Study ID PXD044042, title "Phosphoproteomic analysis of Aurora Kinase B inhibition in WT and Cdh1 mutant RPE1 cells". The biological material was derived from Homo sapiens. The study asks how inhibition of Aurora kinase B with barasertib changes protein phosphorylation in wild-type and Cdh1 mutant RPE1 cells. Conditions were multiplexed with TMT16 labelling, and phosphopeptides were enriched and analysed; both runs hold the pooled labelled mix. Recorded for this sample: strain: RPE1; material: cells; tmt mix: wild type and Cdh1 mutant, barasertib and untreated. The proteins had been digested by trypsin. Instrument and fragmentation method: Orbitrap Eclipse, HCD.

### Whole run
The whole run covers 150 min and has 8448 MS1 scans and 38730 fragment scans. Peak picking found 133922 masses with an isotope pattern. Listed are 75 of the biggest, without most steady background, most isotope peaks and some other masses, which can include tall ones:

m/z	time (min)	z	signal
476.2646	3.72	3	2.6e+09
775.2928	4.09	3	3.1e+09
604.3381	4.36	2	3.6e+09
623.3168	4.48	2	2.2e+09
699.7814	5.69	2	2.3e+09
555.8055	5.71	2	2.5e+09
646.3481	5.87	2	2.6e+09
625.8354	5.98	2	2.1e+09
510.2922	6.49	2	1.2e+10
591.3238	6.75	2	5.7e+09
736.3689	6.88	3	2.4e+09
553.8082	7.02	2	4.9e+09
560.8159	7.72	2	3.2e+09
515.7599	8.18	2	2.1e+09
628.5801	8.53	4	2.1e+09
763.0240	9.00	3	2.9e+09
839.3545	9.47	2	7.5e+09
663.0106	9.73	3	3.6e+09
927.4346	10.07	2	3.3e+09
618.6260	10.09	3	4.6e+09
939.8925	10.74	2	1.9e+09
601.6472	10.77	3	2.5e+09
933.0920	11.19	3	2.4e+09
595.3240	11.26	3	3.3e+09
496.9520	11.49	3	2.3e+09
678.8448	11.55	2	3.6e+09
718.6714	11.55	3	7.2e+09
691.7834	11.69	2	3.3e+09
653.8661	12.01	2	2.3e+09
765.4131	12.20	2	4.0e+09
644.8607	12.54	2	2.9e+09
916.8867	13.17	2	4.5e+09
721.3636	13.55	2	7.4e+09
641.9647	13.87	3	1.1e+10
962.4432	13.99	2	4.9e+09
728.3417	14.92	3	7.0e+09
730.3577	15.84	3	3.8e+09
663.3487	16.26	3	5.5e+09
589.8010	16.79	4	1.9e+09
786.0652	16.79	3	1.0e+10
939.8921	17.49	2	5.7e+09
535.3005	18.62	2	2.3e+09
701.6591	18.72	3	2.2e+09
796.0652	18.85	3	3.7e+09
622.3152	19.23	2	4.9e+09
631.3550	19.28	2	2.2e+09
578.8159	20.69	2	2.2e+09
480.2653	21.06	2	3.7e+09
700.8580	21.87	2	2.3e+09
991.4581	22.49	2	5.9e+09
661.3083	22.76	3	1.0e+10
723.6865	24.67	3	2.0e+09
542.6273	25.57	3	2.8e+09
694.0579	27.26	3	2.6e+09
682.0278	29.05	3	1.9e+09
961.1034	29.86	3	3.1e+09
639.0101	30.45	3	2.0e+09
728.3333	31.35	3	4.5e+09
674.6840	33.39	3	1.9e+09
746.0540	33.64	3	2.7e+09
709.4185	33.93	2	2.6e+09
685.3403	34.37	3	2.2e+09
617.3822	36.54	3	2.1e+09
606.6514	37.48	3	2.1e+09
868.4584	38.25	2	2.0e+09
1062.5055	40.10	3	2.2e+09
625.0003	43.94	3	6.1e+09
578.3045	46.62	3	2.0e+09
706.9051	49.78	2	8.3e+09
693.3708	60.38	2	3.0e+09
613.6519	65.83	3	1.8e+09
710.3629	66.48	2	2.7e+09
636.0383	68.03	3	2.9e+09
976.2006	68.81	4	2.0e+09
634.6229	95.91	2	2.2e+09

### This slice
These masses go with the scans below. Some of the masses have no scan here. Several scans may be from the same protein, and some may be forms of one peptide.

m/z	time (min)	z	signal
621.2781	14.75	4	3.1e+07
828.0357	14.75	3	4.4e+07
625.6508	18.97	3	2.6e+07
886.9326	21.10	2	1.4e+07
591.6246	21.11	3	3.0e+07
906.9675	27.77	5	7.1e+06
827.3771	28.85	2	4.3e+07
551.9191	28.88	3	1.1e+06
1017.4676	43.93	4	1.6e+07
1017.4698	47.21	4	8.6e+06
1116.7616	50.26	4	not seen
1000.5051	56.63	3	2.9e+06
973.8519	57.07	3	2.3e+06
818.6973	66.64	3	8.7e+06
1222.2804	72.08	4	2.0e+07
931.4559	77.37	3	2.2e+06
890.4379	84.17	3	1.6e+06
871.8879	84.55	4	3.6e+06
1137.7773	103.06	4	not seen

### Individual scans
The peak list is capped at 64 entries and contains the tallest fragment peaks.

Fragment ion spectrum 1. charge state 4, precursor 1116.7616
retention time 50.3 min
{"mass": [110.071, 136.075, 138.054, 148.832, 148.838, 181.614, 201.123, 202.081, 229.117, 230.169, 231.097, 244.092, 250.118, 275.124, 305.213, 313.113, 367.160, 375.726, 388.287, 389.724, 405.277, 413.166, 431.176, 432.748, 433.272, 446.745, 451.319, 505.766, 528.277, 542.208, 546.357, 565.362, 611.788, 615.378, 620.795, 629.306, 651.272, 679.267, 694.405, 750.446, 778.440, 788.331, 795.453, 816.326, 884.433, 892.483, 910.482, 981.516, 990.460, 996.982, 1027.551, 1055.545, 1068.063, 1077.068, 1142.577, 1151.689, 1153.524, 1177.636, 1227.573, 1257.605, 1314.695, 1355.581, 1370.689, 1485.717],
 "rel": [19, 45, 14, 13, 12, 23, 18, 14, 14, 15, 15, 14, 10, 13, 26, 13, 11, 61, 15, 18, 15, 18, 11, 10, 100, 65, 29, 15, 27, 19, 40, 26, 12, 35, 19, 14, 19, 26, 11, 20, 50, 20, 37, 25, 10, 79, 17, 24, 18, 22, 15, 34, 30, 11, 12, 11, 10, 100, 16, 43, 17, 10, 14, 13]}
Shortlist:
  [TMTpro]-QIS[Phospho]YNYSDLDQSNVTEETPEGEEHHPVADTENK[TMTpro] - 99%
Explained peaks:
m/z 433.272: b1
m/z 1177.636: y8
m/z 892.483: b5-H3PO4
m/z 778.440: b4-H3PO4
m/z 136.075: immonium Y
m/z 1257.605: b8-H3PO4
m/z 546.357: b2
m/z 795.453: y4
m/z 615.378: b3-H3PO4
m/z 1055.545: b6-H3PO4
m/z 451.319: y1
m/z 565.362: y2
m/z 679.267: PEGEEH internal
m/z 305.213: tag ion
m/z 981.516: y6
m/z 996.982: y15(2+)
m/z 110.071: immonium H
m/z 542.208: PEGEE internal
m/z 990.460: b5
m/z 413.166: PEGE internal
m/z 201.123: VT internal
m/z 910.482: y5
m/z 1314.695: y9
m/z 405.277: a1
m/z 231.097: TE internal
m/z 202.081: SN internal
m/z 244.092: DQ internal
m/z 1370.689: b9-H3PO4
m/z 229.117: DL internal
m/z 1485.717: b10-H3PO4
m/z 275.124: HH internal
m/z 1142.577: b7-H3PO4
m/z 431.176: SDLD internal
m/z 694.405: y3
m/z 1153.524: b6
m/z 1355.581: b8

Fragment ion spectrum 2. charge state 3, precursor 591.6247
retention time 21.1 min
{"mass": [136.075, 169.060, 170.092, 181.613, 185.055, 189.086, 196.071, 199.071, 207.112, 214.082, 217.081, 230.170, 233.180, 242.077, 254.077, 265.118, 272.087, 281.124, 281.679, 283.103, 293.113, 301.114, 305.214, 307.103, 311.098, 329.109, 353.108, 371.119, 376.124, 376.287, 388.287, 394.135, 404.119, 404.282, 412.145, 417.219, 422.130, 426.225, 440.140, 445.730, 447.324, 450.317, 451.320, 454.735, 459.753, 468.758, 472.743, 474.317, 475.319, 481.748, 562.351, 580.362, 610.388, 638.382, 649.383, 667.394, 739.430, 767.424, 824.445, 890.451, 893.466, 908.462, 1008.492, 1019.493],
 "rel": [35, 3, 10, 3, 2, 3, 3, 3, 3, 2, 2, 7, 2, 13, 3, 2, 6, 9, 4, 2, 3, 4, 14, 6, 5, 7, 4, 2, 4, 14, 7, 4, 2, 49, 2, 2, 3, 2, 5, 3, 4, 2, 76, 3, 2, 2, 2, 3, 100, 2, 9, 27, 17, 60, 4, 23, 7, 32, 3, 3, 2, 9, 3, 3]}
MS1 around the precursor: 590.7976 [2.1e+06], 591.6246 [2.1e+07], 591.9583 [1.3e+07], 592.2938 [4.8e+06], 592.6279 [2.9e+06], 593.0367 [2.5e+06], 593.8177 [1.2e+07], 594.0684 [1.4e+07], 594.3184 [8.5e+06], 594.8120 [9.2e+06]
Shortlist:
  [TMTpro]-VAYEGS[Phospho]DSEK[TMTpro] - 98%
Explained peaks:
m/z 475.319: b2
m/z 451.320: y1
m/z 638.382: b3
m/z 404.282: b1
m/z 136.075: immonium Y
m/z 767.424: b4
m/z 580.362: y2
m/z 667.394: y3
m/z 610.388: a3
m/z 305.214: tag ion
m/z 376.287: a1
m/z 562.351: y2-H2O
m/z 908.462: y6-H3PO4
m/z 739.430: a4
m/z 447.324: a2
m/z 281.679: y2-H2O(2+)
m/z 649.383: y3-H2O
m/z 293.113: YE internal
m/z 824.445: b5
m/z 189.086: SE-CO internal
m/z 1008.492: b7-H3PO4
m/z 199.071: SE-H2O internal
m/z 454.735: y6-H3PO4(2+)
m/z 426.225: y5-H3PO4(2+)
m/z 265.118: YE-CO internal
m/z 217.081: SE internal
m/z 893.466: b6-H3PO4

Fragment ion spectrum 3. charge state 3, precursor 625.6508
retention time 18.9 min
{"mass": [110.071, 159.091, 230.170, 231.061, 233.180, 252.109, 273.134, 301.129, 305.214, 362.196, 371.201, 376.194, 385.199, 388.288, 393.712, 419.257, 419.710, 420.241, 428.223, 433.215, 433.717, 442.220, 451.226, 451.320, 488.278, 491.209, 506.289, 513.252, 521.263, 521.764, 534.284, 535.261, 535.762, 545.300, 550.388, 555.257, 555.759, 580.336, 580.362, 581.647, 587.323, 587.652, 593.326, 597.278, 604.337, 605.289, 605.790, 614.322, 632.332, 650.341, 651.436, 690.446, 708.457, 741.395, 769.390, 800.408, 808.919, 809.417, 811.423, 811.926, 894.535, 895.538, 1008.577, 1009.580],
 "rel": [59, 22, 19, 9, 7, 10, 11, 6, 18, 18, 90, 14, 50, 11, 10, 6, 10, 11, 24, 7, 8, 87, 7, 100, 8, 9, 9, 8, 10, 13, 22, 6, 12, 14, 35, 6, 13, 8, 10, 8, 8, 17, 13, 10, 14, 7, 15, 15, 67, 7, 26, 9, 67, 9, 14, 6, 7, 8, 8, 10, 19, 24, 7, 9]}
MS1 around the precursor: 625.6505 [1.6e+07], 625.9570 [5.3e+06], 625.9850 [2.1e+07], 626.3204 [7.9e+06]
Shortlist:
  [TMTpro]-GGSGS[Phospho]HNWGTVK[TMTpro] - 90%
  [TMTpro]-GGS[Phospho]GSHNWGTVK[TMTpro] - 10%
These differ only in where the modification sits.
Explained peaks (best match):
m/z 451.320: y1
m/z 442.220: b7-H3PO4(2+)
m/z 708.457: y4
m/z 632.332: b5-H3PO4
m/z 110.071: immonium H
m/z 385.199: b6-H3PO4(2+)
m/z 550.388: y2
m/z 651.436: y3
m/z 159.091: immonium W
m/z 894.535: y5
m/z 305.214: tag ion
m/z 769.390: b6-H3PO4
m/z 545.300: b4-H2O
m/z 273.134: NW-CO internal
m/z 252.109: HN internal
m/z 690.446: y4-H2O
m/z 506.289: b3
m/z 491.209: b7(2+)
m/z 488.278: b3-H2O
m/z 1008.577: y6
m/z 301.129: NW internal
m/z 535.261: b8-H3PO4(2+)
m/z 419.257: b2

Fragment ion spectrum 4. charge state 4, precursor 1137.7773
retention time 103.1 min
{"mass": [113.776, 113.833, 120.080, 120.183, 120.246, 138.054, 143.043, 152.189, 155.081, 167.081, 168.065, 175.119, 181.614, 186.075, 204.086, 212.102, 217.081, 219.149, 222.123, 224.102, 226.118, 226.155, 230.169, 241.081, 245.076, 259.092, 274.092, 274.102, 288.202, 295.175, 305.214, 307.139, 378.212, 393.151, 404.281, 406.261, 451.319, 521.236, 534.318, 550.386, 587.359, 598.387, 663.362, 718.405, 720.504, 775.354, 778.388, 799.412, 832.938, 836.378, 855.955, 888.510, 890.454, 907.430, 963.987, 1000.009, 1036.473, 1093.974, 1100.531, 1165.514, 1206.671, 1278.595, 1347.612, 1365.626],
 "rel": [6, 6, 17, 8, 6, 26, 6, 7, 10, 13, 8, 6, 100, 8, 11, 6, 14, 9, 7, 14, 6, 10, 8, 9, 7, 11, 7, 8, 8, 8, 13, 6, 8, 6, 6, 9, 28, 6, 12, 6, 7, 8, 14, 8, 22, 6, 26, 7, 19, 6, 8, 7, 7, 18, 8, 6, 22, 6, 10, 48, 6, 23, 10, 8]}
Shortlist:
  [TMTpro]-TQEDEEEISTS[Phospho]PGVSEFVSDAFDAC[Carbamidomethyl]NLNQEDLRK[TMTpro] - 65%
  [TMTpro]-TQEDEEEISTSPGVS[Phospho]EFVSDAFDAC[Carbamidomethyl]NLNQEDLRK[TMTpro] - 15%
These differ only in where the modification sits.
Explained peaks (best match):
m/z 1165.514: b7
m/z 451.319: y1
m/z 778.388: b4
m/z 1278.595: b8
m/z 1036.473: b6
m/z 720.504: y3
m/z 832.938: y11(2+)
m/z 907.430: b5
m/z 120.080: immonium F
m/z 663.362: b3
m/z 305.214: tag ion
m/z 534.318: b2
m/z 1100.531: y16(2+)
m/z 1347.612: b9-H2O
m/z 406.261: b1
m/z 963.987: y13(2+)
m/z 1365.626: b9
m/z 274.102: SDA internal
m/z 890.454: y12(2+)
m/z 1206.671: y7

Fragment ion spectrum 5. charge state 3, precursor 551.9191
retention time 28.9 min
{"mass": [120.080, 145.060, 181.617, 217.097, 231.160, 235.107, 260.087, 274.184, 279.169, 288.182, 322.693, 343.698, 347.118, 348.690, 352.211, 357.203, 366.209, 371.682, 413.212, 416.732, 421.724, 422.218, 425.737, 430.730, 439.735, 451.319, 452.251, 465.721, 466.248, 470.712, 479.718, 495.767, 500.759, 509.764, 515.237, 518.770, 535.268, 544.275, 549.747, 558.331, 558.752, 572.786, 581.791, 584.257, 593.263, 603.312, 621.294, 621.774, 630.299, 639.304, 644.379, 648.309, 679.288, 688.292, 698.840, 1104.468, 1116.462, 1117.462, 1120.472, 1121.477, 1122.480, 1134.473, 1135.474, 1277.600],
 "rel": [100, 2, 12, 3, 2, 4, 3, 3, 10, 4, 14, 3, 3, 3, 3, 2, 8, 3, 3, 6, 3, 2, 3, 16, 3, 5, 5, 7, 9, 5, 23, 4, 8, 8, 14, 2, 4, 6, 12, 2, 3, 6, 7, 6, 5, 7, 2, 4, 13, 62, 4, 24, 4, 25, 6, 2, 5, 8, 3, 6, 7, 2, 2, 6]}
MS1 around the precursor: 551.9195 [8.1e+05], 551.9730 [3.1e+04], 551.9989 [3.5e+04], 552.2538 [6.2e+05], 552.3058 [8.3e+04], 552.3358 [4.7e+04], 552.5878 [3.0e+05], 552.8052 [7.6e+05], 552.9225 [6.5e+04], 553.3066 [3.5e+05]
Shortlist:
  [TMTpro]-RNS[Phospho]SEASSGDFL - 98%
Explained peaks:
m/z 120.080: immonium F
m/z 639.304: b10-H3PO4(2+)
m/z 688.292: b10(2+)
m/z 479.718: b5(2+)
m/z 430.730: b5-H3PO4(2+)
m/z 515.237: b6(2+)
m/z 322.693: b3-H3PO4(2+)
m/z 549.747: b7-H2O(2+)
m/z 279.169: y2
m/z 466.248: b6-H3PO4(2+)
m/z 366.209: b4-H3PO4(2+)
m/z 509.764: b7-H3PO4(2+)
m/z 581.791: b9-H3PO4(2+)
m/z 1277.600: b10-H3PO4
m/z 593.263: b8-H2O(2+)
m/z 470.712: b5-H2O(2+)
m/z 621.774: b9-H2O(2+)
m/z 679.288: b10-H2O(2+)
m/z 644.379: b3-H3PO4
m/z 288.182: b2(2+)
m/z 260.087: SGD internal
m/z 347.118: SSGD internal
m/z 558.752: b7(2+)
m/z 371.682: b3(2+)
m/z 145.060: SG internal
m/z 231.160: b1(2+)
m/z 558.331: b2-NH3

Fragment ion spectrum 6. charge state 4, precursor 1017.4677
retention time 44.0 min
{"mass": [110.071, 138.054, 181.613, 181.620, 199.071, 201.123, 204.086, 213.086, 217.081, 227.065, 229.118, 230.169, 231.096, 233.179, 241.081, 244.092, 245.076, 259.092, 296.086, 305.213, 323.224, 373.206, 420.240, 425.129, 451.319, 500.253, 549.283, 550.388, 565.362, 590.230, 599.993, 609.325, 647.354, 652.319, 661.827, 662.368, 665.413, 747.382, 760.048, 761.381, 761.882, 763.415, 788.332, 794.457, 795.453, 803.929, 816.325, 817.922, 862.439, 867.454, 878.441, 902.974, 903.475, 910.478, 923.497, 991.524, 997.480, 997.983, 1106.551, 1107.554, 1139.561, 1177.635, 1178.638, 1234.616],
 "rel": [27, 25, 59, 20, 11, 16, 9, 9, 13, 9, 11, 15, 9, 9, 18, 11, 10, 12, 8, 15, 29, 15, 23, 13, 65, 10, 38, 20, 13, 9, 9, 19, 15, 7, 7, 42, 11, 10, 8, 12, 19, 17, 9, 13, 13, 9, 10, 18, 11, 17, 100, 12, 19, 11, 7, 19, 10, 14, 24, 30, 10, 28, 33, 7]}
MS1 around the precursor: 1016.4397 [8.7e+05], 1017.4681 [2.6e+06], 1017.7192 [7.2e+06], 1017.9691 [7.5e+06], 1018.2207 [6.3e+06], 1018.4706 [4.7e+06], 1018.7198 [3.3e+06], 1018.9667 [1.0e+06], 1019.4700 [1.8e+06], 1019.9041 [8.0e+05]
Shortlist:
  [TMTpro]-DELTDLDQS[Phospho]NVTEETPEGEEHHPVADTENK[TMTpro] - 55%
  [TMTpro]-DELTDLDQSNVTEET[Phospho]PEGEEHHPVADTENK[TMTpro] - 30%
  [TMTpro]-DELTDLDQSNVT[Phospho]EETPEGEEHHPVADTENK[TMTpro] - 5%
These differ only in where the modification sits.
Explained peaks (best match):
m/z 878.441: b5
m/z 451.319: y1
m/z 662.368: b3
m/z 549.283: b2
m/z 1178.638: y8+i
m/z 1107.554: b7+i
m/z 1177.635: y8
m/z 110.071: immonium H
m/z 1106.551: b7
m/z 420.240: b1
m/z 991.524: b6
m/z 763.415: b4
m/z 305.213: tag ion
m/z 565.362: y2
m/z 795.453: y4
m/z 910.478: y5
m/z 1234.616: b8

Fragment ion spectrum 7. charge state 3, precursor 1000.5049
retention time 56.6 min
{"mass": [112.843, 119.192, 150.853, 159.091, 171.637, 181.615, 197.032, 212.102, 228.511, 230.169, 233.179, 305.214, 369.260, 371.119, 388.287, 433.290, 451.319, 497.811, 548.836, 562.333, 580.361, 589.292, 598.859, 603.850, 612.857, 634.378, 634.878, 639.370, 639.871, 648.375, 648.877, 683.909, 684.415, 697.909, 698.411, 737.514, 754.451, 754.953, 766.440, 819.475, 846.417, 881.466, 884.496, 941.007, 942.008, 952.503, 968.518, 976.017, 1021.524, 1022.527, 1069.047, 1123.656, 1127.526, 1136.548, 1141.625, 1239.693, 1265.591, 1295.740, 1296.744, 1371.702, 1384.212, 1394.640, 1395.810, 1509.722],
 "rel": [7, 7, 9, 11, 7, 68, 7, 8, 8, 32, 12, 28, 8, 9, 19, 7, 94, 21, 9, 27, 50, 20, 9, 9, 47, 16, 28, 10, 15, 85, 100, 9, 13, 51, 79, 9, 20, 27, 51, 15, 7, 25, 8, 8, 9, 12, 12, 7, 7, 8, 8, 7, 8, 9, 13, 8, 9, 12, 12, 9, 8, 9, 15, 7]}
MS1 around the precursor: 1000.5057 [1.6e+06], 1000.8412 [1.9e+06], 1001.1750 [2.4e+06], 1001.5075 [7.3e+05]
Shortlist:
  [TMTpro]-K[TMTpro]QEETAVLEEDS[Phospho]ADWEK[TMTpro] - 99%
Explained peaks:
m/z 648.877: b6(2+)+i
m/z 451.319: y1
m/z 648.375: b6(2+)
m/z 698.411: b7(2+)+i
m/z 766.440: y3
m/z 697.909: b7(2+)
m/z 580.361: y2
m/z 612.857: b5(2+)
m/z 305.214: tag ion
m/z 754.953: b8(2+)+i
m/z 562.333: b4(2+)
m/z 881.466: y4
m/z 497.811: b3(2+)
m/z 754.451: b8(2+)
m/z 639.871: b6-H2O(2+)+i
m/z 1296.744: b6+i
m/z 952.503: y5
m/z 1295.740: b6
m/z 159.091: immonium W
m/z 639.370: b6-H2O(2+)
m/z 1265.591: y8-H3PO4
m/z 1136.548: y7-H3PO4
m/z 1394.640: y9-H3PO4
m/z 737.514: b1
m/z 603.850: b5-H2O(2+)
m/z 1022.527: y6-H3PO4+i
m/z 941.007: b11(2+)
m/z 369.260: b1(2+)
m/z 433.290: b2(2+)
m/z 1123.656: b4
m/z 1021.524: y6-H3PO4

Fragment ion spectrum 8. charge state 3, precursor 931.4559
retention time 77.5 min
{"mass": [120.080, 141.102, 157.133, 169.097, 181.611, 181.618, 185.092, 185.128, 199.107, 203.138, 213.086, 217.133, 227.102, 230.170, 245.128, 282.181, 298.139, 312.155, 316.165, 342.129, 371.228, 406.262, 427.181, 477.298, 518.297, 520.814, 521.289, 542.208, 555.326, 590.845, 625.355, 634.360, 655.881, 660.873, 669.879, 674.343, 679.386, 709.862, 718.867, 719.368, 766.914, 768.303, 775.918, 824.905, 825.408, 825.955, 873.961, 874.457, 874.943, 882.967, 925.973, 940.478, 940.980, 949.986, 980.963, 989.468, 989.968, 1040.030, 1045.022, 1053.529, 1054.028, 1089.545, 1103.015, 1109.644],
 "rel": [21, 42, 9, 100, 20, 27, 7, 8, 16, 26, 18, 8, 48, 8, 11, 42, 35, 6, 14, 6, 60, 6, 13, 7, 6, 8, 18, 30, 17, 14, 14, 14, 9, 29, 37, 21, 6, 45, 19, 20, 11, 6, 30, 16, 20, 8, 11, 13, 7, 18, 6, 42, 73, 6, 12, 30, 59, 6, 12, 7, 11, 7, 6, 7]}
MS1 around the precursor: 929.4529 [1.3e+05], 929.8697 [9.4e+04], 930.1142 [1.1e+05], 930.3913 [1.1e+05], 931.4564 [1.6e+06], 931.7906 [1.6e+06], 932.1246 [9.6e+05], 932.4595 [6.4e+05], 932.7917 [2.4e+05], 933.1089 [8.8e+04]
Shortlist:
  [TMTpro]-TDK[TMTpro]SS[Phospho]ASAPDVDDPEAFPALA - 85%
  [TMTpro]-TDK[TMTpro]S[Phospho]SASAPDVDDPEAFPALA - 10%
These differ only in where the modification sits.
Explained peaks (best match):
m/z 940.980: b13-H3PO4(2+)+i
m/z 371.228: y4
m/z 989.968: b13(2+)+i
m/z 709.862: b8-H2O(2+)
m/z 282.181: PAL internal
m/z 940.478: b13-H3PO4(2+)
m/z 669.879: b8-H3PO4(2+)
m/z 298.139: PEA internal
m/z 542.208: PDVDD internal
m/z 775.918: b10-H3PO4(2+)
m/z 989.468: b13(2+)
m/z 203.138: y2
m/z 674.343: b7-H2O(2+)
m/z 120.080: immonium F
m/z 825.408: b10(2+)+i
m/z 719.368: b8(2+)+i
m/z 718.867: b8(2+)
m/z 882.967: b12-H3PO4(2+)
m/z 521.289: b2
m/z 555.326: b5-H3PO4(2+)
m/z 824.905: b10(2+)
m/z 634.360: b7-H3PO4(2+)
m/z 316.165: AFP internal
m/z 590.845: b6-H3PO4(2+)
m/z 427.181: PDVD internal
m/z 1054.028: b15-H3PO4(2+)+i
m/z 520.814: b4(2+)
m/z 185.128: y2-H2O
m/z 1053.529: b15-H3PO4(2+)
m/z 477.298: b3(2+)
m/z 1109.644: b5-H3PO4
m/z 342.129: DPE internal
m/z 406.262: b1
m/z 518.297: y5
m/z 312.155: PDV internal

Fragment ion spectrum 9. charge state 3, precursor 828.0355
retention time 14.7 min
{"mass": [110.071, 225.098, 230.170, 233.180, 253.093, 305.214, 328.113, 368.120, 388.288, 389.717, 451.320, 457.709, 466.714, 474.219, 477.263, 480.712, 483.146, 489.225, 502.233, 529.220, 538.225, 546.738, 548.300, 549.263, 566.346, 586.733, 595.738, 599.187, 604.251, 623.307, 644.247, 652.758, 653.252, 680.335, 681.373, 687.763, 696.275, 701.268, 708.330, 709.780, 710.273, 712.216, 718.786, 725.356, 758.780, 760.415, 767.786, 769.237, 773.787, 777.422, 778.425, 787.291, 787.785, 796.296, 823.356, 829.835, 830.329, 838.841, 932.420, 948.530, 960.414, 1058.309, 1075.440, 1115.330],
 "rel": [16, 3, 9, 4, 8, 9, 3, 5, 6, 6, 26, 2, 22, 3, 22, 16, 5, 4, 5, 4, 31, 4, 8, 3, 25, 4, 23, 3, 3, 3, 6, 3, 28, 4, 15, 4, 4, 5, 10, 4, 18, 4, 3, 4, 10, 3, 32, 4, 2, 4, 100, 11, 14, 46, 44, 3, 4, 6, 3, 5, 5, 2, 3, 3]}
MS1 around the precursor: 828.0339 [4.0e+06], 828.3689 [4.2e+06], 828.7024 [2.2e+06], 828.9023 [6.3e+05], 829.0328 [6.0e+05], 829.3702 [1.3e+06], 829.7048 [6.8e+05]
Shortlist:
  [TMTpro]-GDAC[Carbamidomethyl]DHDDDNDGIPDDK[TMTpro] - 99%
Explained peaks:
m/z 778.425: y4
m/z 796.296: b12(2+)
m/z 823.356: b5
m/z 767.786: b11(2+)
m/z 538.225: b7(2+)
m/z 653.252: b9(2+)
m/z 451.320: y1
m/z 566.346: y2
m/z 595.738: b8(2+)
m/z 477.263: b2
m/z 710.273: b10(2+)
m/z 480.712: b6(2+)
m/z 110.071: immonium H
m/z 681.373: y3
m/z 787.785: b12-NH3(2+)
m/z 787.291: b12-H2O(2+)
m/z 758.780: b11-H2O(2+)
m/z 708.330: b4
m/z 305.214: tag ion
m/z 548.300: b3
m/z 253.093: DH internal
m/z 389.717: y4(2+)
m/z 644.247: b9-H2O(2+)
m/z 701.268: b10-H2O(2+)
m/z 483.146: DHDD internal
m/z 960.414: b6
m/z 948.530: y6
m/z 368.120: DHD internal
m/z 529.220: b7-H2O(2+)
m/z 680.335: a4
m/z 586.733: b8-H2O(2+)
m/z 1075.440: b7
m/z 760.415: y4-H2O
m/z 225.098: DH-CO internal
m/z 328.113: PDD internal
m/z 932.420: a6

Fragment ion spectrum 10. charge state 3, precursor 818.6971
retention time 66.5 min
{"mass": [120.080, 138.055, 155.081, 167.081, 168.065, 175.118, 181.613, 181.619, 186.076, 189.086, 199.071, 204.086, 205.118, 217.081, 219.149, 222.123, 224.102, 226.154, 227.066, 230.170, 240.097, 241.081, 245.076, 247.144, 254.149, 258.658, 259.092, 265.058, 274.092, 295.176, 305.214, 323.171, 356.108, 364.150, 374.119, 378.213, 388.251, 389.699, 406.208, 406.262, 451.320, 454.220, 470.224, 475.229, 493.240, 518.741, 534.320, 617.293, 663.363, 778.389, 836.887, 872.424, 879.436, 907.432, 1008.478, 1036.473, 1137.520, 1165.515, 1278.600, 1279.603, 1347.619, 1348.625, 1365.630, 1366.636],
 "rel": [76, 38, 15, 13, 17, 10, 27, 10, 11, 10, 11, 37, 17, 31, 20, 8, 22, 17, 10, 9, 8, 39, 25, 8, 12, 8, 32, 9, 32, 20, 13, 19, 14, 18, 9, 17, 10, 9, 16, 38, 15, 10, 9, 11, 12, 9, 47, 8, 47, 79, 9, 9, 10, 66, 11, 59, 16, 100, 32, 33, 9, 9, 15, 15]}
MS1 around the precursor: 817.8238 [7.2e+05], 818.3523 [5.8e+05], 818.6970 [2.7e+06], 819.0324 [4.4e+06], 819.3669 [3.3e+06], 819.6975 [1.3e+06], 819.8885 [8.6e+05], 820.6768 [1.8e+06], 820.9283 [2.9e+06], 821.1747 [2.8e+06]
Shortlist:
  [TMTpro]-TQEDEEEISTS[Phospho]PGVSEFVS - 75%
  [TMTpro]-TQEDEEEISTSPGVS[Phospho]EFVS - 20%
These differ only in where the modification sits.
Explained peaks (best match):
m/z 1165.515: b7
m/z 778.389: b4
m/z 120.080: immonium F
m/z 907.432: b5
m/z 1036.473: b6
m/z 534.320: b2
m/z 663.363: b3
m/z 241.081: EE-H2O internal
m/z 406.262: b1
m/z 1279.603: b8+i
m/z 259.092: EE internal
m/z 1278.600: b8
m/z 217.081: SE internal
m/z 245.076: ED internal
m/z 219.149: FV-CO internal
m/z 364.150: SEF internal
m/z 205.118: y2
m/z 1137.520: a7
m/z 1366.636: b9+i
m/z 1365.630: b9
m/z 155.081: PG internal
m/z 356.108: EDE-H2O internal
m/z 305.214: tag ion
m/z 254.149: PGV internal
m/z 199.071: SE-H2O internal
m/z 1008.478: a6
m/z 879.436: a5
m/z 189.086: ST internal
m/z 227.066: ED-H2O internal
m/z 374.119: EDE internal
m/z 470.224: PGVSE internal
m/z 1348.625: b9-H2O+i
m/z 1347.619: b9-H2O
m/z 265.058: S[Phospho]P internal
m/z 617.293: PGVSEF internal
m/z 247.144: FV internal

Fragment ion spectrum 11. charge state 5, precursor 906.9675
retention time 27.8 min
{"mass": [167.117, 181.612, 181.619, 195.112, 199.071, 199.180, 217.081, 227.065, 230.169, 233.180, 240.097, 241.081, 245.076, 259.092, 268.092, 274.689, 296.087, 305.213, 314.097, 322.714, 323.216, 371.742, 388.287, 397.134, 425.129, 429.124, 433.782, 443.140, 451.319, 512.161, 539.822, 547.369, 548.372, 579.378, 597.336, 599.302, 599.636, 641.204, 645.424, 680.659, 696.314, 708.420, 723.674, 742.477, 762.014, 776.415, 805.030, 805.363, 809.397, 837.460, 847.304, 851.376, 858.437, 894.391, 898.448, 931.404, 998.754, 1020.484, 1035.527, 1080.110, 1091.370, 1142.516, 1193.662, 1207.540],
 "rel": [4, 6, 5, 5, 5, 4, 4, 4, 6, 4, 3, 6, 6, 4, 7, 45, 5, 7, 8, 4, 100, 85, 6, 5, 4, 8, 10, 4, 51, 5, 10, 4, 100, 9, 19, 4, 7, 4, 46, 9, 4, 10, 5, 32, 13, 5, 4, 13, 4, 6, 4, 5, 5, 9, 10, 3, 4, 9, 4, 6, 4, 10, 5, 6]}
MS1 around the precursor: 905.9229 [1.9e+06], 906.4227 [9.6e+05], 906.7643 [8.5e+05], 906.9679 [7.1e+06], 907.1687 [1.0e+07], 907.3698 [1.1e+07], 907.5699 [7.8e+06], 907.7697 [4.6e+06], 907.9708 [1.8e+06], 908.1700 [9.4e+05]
Shortlist:
  [TMTpro]-K[TMTpro]EPDDSRDEDEDEDES[Phospho]S[Phospho]EEDS[Phospho]EDEEPPPK[TMTpro] - 75%
Explained peaks:
m/z 323.216: y3(2+)
m/z 548.372: y2
m/z 371.742: y4(2+)
m/z 451.319: y1
m/z 645.424: y3
m/z 274.689: y2(2+)
m/z 742.477: y4
m/z 597.336: b5(2+)
m/z 762.014: b14(3+)
m/z 898.448: b10(2+)
m/z 433.782: b2(2+)
m/z 539.822: b4(2+)
m/z 1142.516: b14(2+)
m/z 680.659: b12(3+)
m/z 1020.484: b12(2+)
m/z 305.213: tag ion
m/z 599.636: b10(3+)+i
m/z 245.076: DE internal
m/z 241.081: EE-H2O internal
m/z 195.112: PP internal
m/z 776.415: b8(2+)
m/z 1193.662: b5
m/z 723.674: b13(3+)
m/z 167.117: PP-CO internal
m/z 599.302: b10(3+)
m/z 217.081: DE-CO internal
m/z 227.065: DE-H2O internal
m/z 805.030: b15(3+)
m/z 259.092: EE internal

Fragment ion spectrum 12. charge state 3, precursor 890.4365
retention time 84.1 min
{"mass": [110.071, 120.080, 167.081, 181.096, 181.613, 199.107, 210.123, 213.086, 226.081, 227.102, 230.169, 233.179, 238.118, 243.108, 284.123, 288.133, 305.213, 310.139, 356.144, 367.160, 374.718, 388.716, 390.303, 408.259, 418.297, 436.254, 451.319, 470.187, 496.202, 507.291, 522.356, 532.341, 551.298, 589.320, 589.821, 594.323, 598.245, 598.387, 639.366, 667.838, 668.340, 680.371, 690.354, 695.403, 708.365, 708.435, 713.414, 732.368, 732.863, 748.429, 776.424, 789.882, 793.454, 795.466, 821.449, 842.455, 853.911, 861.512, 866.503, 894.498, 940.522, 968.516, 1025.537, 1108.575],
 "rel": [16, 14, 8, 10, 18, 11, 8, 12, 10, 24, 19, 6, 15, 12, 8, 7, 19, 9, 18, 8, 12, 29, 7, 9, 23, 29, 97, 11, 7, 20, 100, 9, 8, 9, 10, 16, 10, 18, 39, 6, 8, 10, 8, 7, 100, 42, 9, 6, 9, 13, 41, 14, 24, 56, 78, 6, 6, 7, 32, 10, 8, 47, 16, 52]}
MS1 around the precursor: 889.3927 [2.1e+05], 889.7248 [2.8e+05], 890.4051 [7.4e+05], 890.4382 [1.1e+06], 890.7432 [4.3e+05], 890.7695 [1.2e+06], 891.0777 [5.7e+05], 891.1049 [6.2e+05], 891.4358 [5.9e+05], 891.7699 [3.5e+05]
Shortlist:
  [TMTpro]-MASNIFGT[Phospho]PEENQASWAK[TMTpro] - 99%
Explained peaks:
m/z 522.356: y2
m/z 708.365: b4
m/z 451.319: y1
m/z 821.449: b5
m/z 795.466: y4
m/z 1108.575: b8-H3PO4
m/z 968.516: b6
m/z 708.435: y3
m/z 866.503: y5
m/z 436.254: b1
m/z 793.454: a5
m/z 227.102: PE internal
m/z 507.291: b2
m/z 305.213: tag ion
m/z 356.144: PEE internal
m/z 594.323: b3
m/z 1025.537: b7
m/z 120.080: immonium F
m/z 243.108: NQ internal
m/z 199.107: PE-CO internal
m/z 470.187: PEEN internal
m/z 680.371: a4
m/z 598.245: PEENQ internal
m/z 732.863: y10(2+)+i
m/z 408.259: a1
m/z 690.354: b4-H2O
m/z 940.522: a6
m/z 732.368: y10(2+)

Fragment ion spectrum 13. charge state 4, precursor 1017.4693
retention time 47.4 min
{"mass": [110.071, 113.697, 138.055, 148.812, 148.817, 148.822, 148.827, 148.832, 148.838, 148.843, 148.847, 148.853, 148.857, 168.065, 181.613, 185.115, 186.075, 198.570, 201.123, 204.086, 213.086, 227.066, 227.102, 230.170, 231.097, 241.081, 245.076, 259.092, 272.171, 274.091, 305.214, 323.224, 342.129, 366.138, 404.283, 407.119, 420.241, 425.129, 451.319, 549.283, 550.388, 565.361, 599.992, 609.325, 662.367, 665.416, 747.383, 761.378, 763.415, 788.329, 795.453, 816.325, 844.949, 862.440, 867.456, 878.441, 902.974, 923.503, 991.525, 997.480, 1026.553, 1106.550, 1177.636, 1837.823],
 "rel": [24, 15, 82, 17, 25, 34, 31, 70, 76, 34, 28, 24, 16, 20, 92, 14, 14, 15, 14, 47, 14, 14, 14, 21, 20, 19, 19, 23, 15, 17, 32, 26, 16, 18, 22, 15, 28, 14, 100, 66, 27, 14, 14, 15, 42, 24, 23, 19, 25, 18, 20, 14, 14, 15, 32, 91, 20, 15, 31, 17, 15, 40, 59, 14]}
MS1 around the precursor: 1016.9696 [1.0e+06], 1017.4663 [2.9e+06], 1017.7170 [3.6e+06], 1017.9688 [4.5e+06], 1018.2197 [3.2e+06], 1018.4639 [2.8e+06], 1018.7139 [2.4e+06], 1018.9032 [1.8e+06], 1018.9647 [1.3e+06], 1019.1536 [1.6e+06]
Shortlist:
  [TMTpro]-DELTDLDQSNVTEET[Phospho]PEGEEHHPVADTENK[TMTpro] - 50%
  [TMTpro]-DELTDLDQS[Phospho]NVTEETPEGEEHHPVADTENK[TMTpro] - 30%
  [TMTpro]-DELTDLDQSNVT[Phospho]EETPEGEEHHPVADTENK[TMTpro] - 10%
These differ only in where the modification sits.
Explained peaks (best match):
m/z 451.319: y1
m/z 878.441: b5
m/z 549.283: b2
m/z 1177.636: y8
m/z 662.367: b3
m/z 1106.550: b7
m/z 305.214: tag ion
m/z 991.525: b6
m/z 420.241: b1
m/z 763.415: b4
m/z 110.071: immonium H
m/z 795.453: y4
m/z 565.361: y2

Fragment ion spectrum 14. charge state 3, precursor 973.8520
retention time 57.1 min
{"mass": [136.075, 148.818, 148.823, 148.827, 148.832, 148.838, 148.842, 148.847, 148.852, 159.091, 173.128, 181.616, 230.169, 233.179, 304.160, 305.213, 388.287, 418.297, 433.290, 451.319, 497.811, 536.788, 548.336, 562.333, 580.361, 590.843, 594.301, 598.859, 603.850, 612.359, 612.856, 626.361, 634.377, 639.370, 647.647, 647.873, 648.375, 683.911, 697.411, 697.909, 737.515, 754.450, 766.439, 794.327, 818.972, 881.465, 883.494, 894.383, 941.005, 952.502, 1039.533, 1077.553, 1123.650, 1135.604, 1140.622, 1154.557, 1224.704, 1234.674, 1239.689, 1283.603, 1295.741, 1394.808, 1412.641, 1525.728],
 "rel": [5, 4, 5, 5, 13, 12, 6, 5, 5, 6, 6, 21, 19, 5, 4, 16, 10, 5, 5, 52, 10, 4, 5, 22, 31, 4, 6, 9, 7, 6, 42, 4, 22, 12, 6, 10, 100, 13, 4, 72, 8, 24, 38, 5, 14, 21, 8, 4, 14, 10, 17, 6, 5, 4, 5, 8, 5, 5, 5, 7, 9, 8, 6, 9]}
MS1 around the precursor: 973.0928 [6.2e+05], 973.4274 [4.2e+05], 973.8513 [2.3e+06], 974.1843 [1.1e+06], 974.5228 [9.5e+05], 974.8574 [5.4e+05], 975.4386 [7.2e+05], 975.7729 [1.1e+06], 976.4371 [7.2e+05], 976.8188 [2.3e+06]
Against scan 7, the neutral mass is about 79.96 Da lighter. Shared peaks include that scan's b7(2+), b8(2+), b11(2+), y1, y2, y3, y4 and y5.
Shortlist:
  [TMTpro]-K[TMTpro]QEETAVLEEDSADWEK[TMTpro] - 99%
Explained peaks:
m/z 648.375: b6(2+)
m/z 697.909: b7(2+)
m/z 451.319: y1
m/z 612.856: b5(2+)
m/z 766.439: y3
m/z 580.361: y2
m/z 754.450: b8(2+)
m/z 562.333: b4(2+)
m/z 881.465: y4
m/z 1039.533: y6
m/z 305.213: tag ion
m/z 941.005: b11(2+)
m/z 818.972: b9(2+)
m/z 639.370: b6-H2O(2+)
m/z 952.502: y5
m/z 497.811: b3(2+)
m/z 1525.728: y10
m/z 1295.741: b6
m/z 1394.808: b7
m/z 1154.557: y7
m/z 883.494: b10(2+)
m/z 737.515: b1
m/z 1283.603: y8
m/z 603.850: b5-H2O(2+)
m/z 1412.641: y9
m/z 1077.553: b14(2+)
m/z 159.091: immonium W
m/z 1224.704: b5
m/z 1123.650: b4
m/z 433.290: b2(2+)

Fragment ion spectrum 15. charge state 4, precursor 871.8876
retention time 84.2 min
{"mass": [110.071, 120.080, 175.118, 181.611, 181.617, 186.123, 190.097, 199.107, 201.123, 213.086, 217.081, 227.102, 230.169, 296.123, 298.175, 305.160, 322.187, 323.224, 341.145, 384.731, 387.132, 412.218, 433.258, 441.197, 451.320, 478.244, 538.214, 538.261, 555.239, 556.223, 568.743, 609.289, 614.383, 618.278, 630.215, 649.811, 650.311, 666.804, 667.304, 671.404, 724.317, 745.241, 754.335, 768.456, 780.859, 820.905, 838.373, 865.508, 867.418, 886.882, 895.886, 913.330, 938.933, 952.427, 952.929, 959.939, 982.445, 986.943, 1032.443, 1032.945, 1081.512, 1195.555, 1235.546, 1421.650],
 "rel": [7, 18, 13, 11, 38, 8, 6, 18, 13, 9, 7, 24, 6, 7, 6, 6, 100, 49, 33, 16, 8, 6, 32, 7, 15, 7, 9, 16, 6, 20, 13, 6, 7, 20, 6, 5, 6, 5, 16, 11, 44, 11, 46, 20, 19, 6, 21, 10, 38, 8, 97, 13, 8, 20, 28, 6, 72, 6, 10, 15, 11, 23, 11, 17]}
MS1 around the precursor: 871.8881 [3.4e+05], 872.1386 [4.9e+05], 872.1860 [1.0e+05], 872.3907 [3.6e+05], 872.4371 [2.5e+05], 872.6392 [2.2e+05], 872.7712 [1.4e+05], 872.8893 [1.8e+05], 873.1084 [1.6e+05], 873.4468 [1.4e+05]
Shortlist:
  [TMTpro]-DDFDHDSVPDIDDIC[Carbamidomethyl]PENVDISETDFR - 99%
Explained peaks:
m/z 322.187: y2
m/z 895.886: b13(2+)
m/z 982.445: y8
m/z 754.335: y6
m/z 724.317: b10(2+)
m/z 867.418: y7
m/z 341.145: PEN internal
m/z 952.929: b14(2+)+i
m/z 227.102: PE internal
m/z 1195.555: y10
m/z 838.373: b12(2+)
m/z 952.427: b14(2+)
m/z 556.223: PDIDD internal
m/z 618.278: b8(2+)
m/z 780.859: b11(2+)
m/z 120.080: immonium F
m/z 199.107: PE-CO internal
m/z 1421.650: y12
m/z 538.261: y4
m/z 667.304: y5
m/z 1032.945: b15(2+)+i
m/z 201.123: IS internal
m/z 568.743: b7(2+)
m/z 175.118: y1
m/z 1235.546: b8
m/z 1081.512: y9
m/z 1032.443: b15(2+)
m/z 213.086: PD internal
m/z 387.132: C[Carbamidomethyl]PE internal
m/z 886.882: b13-H2O(2+)
m/z 110.071: immonium H
m/z 441.197: PDID internal
m/z 217.081: SE internal
m/z 555.239: PENVD internal
m/z 305.160: y2-NH3
m/z 666.804: b9(2+)

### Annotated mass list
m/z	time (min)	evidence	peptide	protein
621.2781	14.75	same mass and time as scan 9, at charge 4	[TMTpro]-GDAC[Carbamidomethyl]DHDDDNDGIPDDK[TMTpro]	THBS1
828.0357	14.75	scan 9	[TMTpro]-GDAC[Carbamidomethyl]DHDDDNDGIPDDK[TMTpro]	THBS1
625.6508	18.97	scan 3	[TMTpro]-GGSGS[Phospho]HNWGTVK[TMTpro] (site uncertain)	SERBP1
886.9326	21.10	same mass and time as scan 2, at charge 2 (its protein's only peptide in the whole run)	[TMTpro]-VAYEGS[Phospho]DSEK[TMTpro]	NTHL1 (rests on one peptide)
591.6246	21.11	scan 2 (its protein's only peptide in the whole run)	[TMTpro]-VAYEGS[Phospho]DSEK[TMTpro]	NTHL1 (rests on one peptide)
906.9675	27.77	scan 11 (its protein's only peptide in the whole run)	[TMTpro]-K[TMTpro]EPDDSRDEDEDEDES[Phospho]S[Phospho]EEDS[Phospho]EDEEPPPK[TMTpro] (uncertain)	HP1BP3, if the peptide is right (rests on one peptide)
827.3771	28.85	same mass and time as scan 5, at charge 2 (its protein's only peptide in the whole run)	[TMTpro]-RNS[Phospho]SEASSGDFL	JPT1 (rests on one peptide)
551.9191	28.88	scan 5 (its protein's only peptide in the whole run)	[TMTpro]-RNS[Phospho]SEASSGDFL	JPT1 (rests on one peptide)
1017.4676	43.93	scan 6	[TMTpro]-DELTDLDQS[Phospho]NVTEETPEGEEHHPVADTENK[TMTpro] (site uncertain)	a variant or close relative of SERBP1
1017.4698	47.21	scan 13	[TMTpro]-DELTDLDQSNVTEET[Phospho]PEGEEHHPVADTENK[TMTpro] (site uncertain)	a variant or close relative of SERBP1
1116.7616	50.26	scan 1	[TMTpro]-QIS[Phospho]YNYSDLDQSNVTEETPEGEEHHPVADTENK[TMTpro]	SERBP1
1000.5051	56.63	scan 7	[TMTpro]-K[TMTpro]QEETAVLEEDS[Phospho]ADWEK[TMTpro]	SYAP1
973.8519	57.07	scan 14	[TMTpro]-K[TMTpro]QEETAVLEEDSADWEK[TMTpro]	SYAP1
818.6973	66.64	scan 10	[TMTpro]-TQEDEEEISTS[Phospho]PGVSEFVS (site uncertain)	SYAP1
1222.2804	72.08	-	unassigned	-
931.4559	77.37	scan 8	[TMTpro]-TDK[TMTpro]SS[Phospho]ASAPDVDDPEAFPALA (site uncertain)	SERBP1
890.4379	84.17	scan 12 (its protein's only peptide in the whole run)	[TMTpro]-MASNIFGT[Phospho]PEENQASWAK[TMTpro]	JPT1 (rests on one peptide)
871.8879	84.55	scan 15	[TMTpro]-DDFDHDSVPDIDDIC[Carbamidomethyl]PENVDISETDFR	THBS1
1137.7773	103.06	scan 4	[TMTpro]-TQEDEEEISTS[Phospho]PGVSEFVSDAFDAC[Carbamidomethyl]NLNQEDLRK[TMTpro] (uncertain)	SYAP1, if the peptide is right

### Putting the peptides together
- Scans 1, 3, 6, 8 and 13: 4 peptides of SERPINE1 mRNA-binding protein 1 (SERBP1, Q8NC51) or of its close relatives.
- Scans 5 and 12: 2 peptides of Jupiter microtubule associated homolog 1 (JPT1, Q9UK76). These scans cover residues 47-64 and 85-96 of its 154 residues.
- Scans 7, 10 and 14: 2 peptides of Synapse-associated protein 1 (SYAP1, Q96A49). These scans cover residues 259-277 and 302-318 of its 352 residues. Scan 4 may belong here too.
- Scans 9 and 15: 2 peptides of Thrombospondin-1 (THBS1, P07996). These scans cover residues 891-907 and 932-958 of its 1170 residues.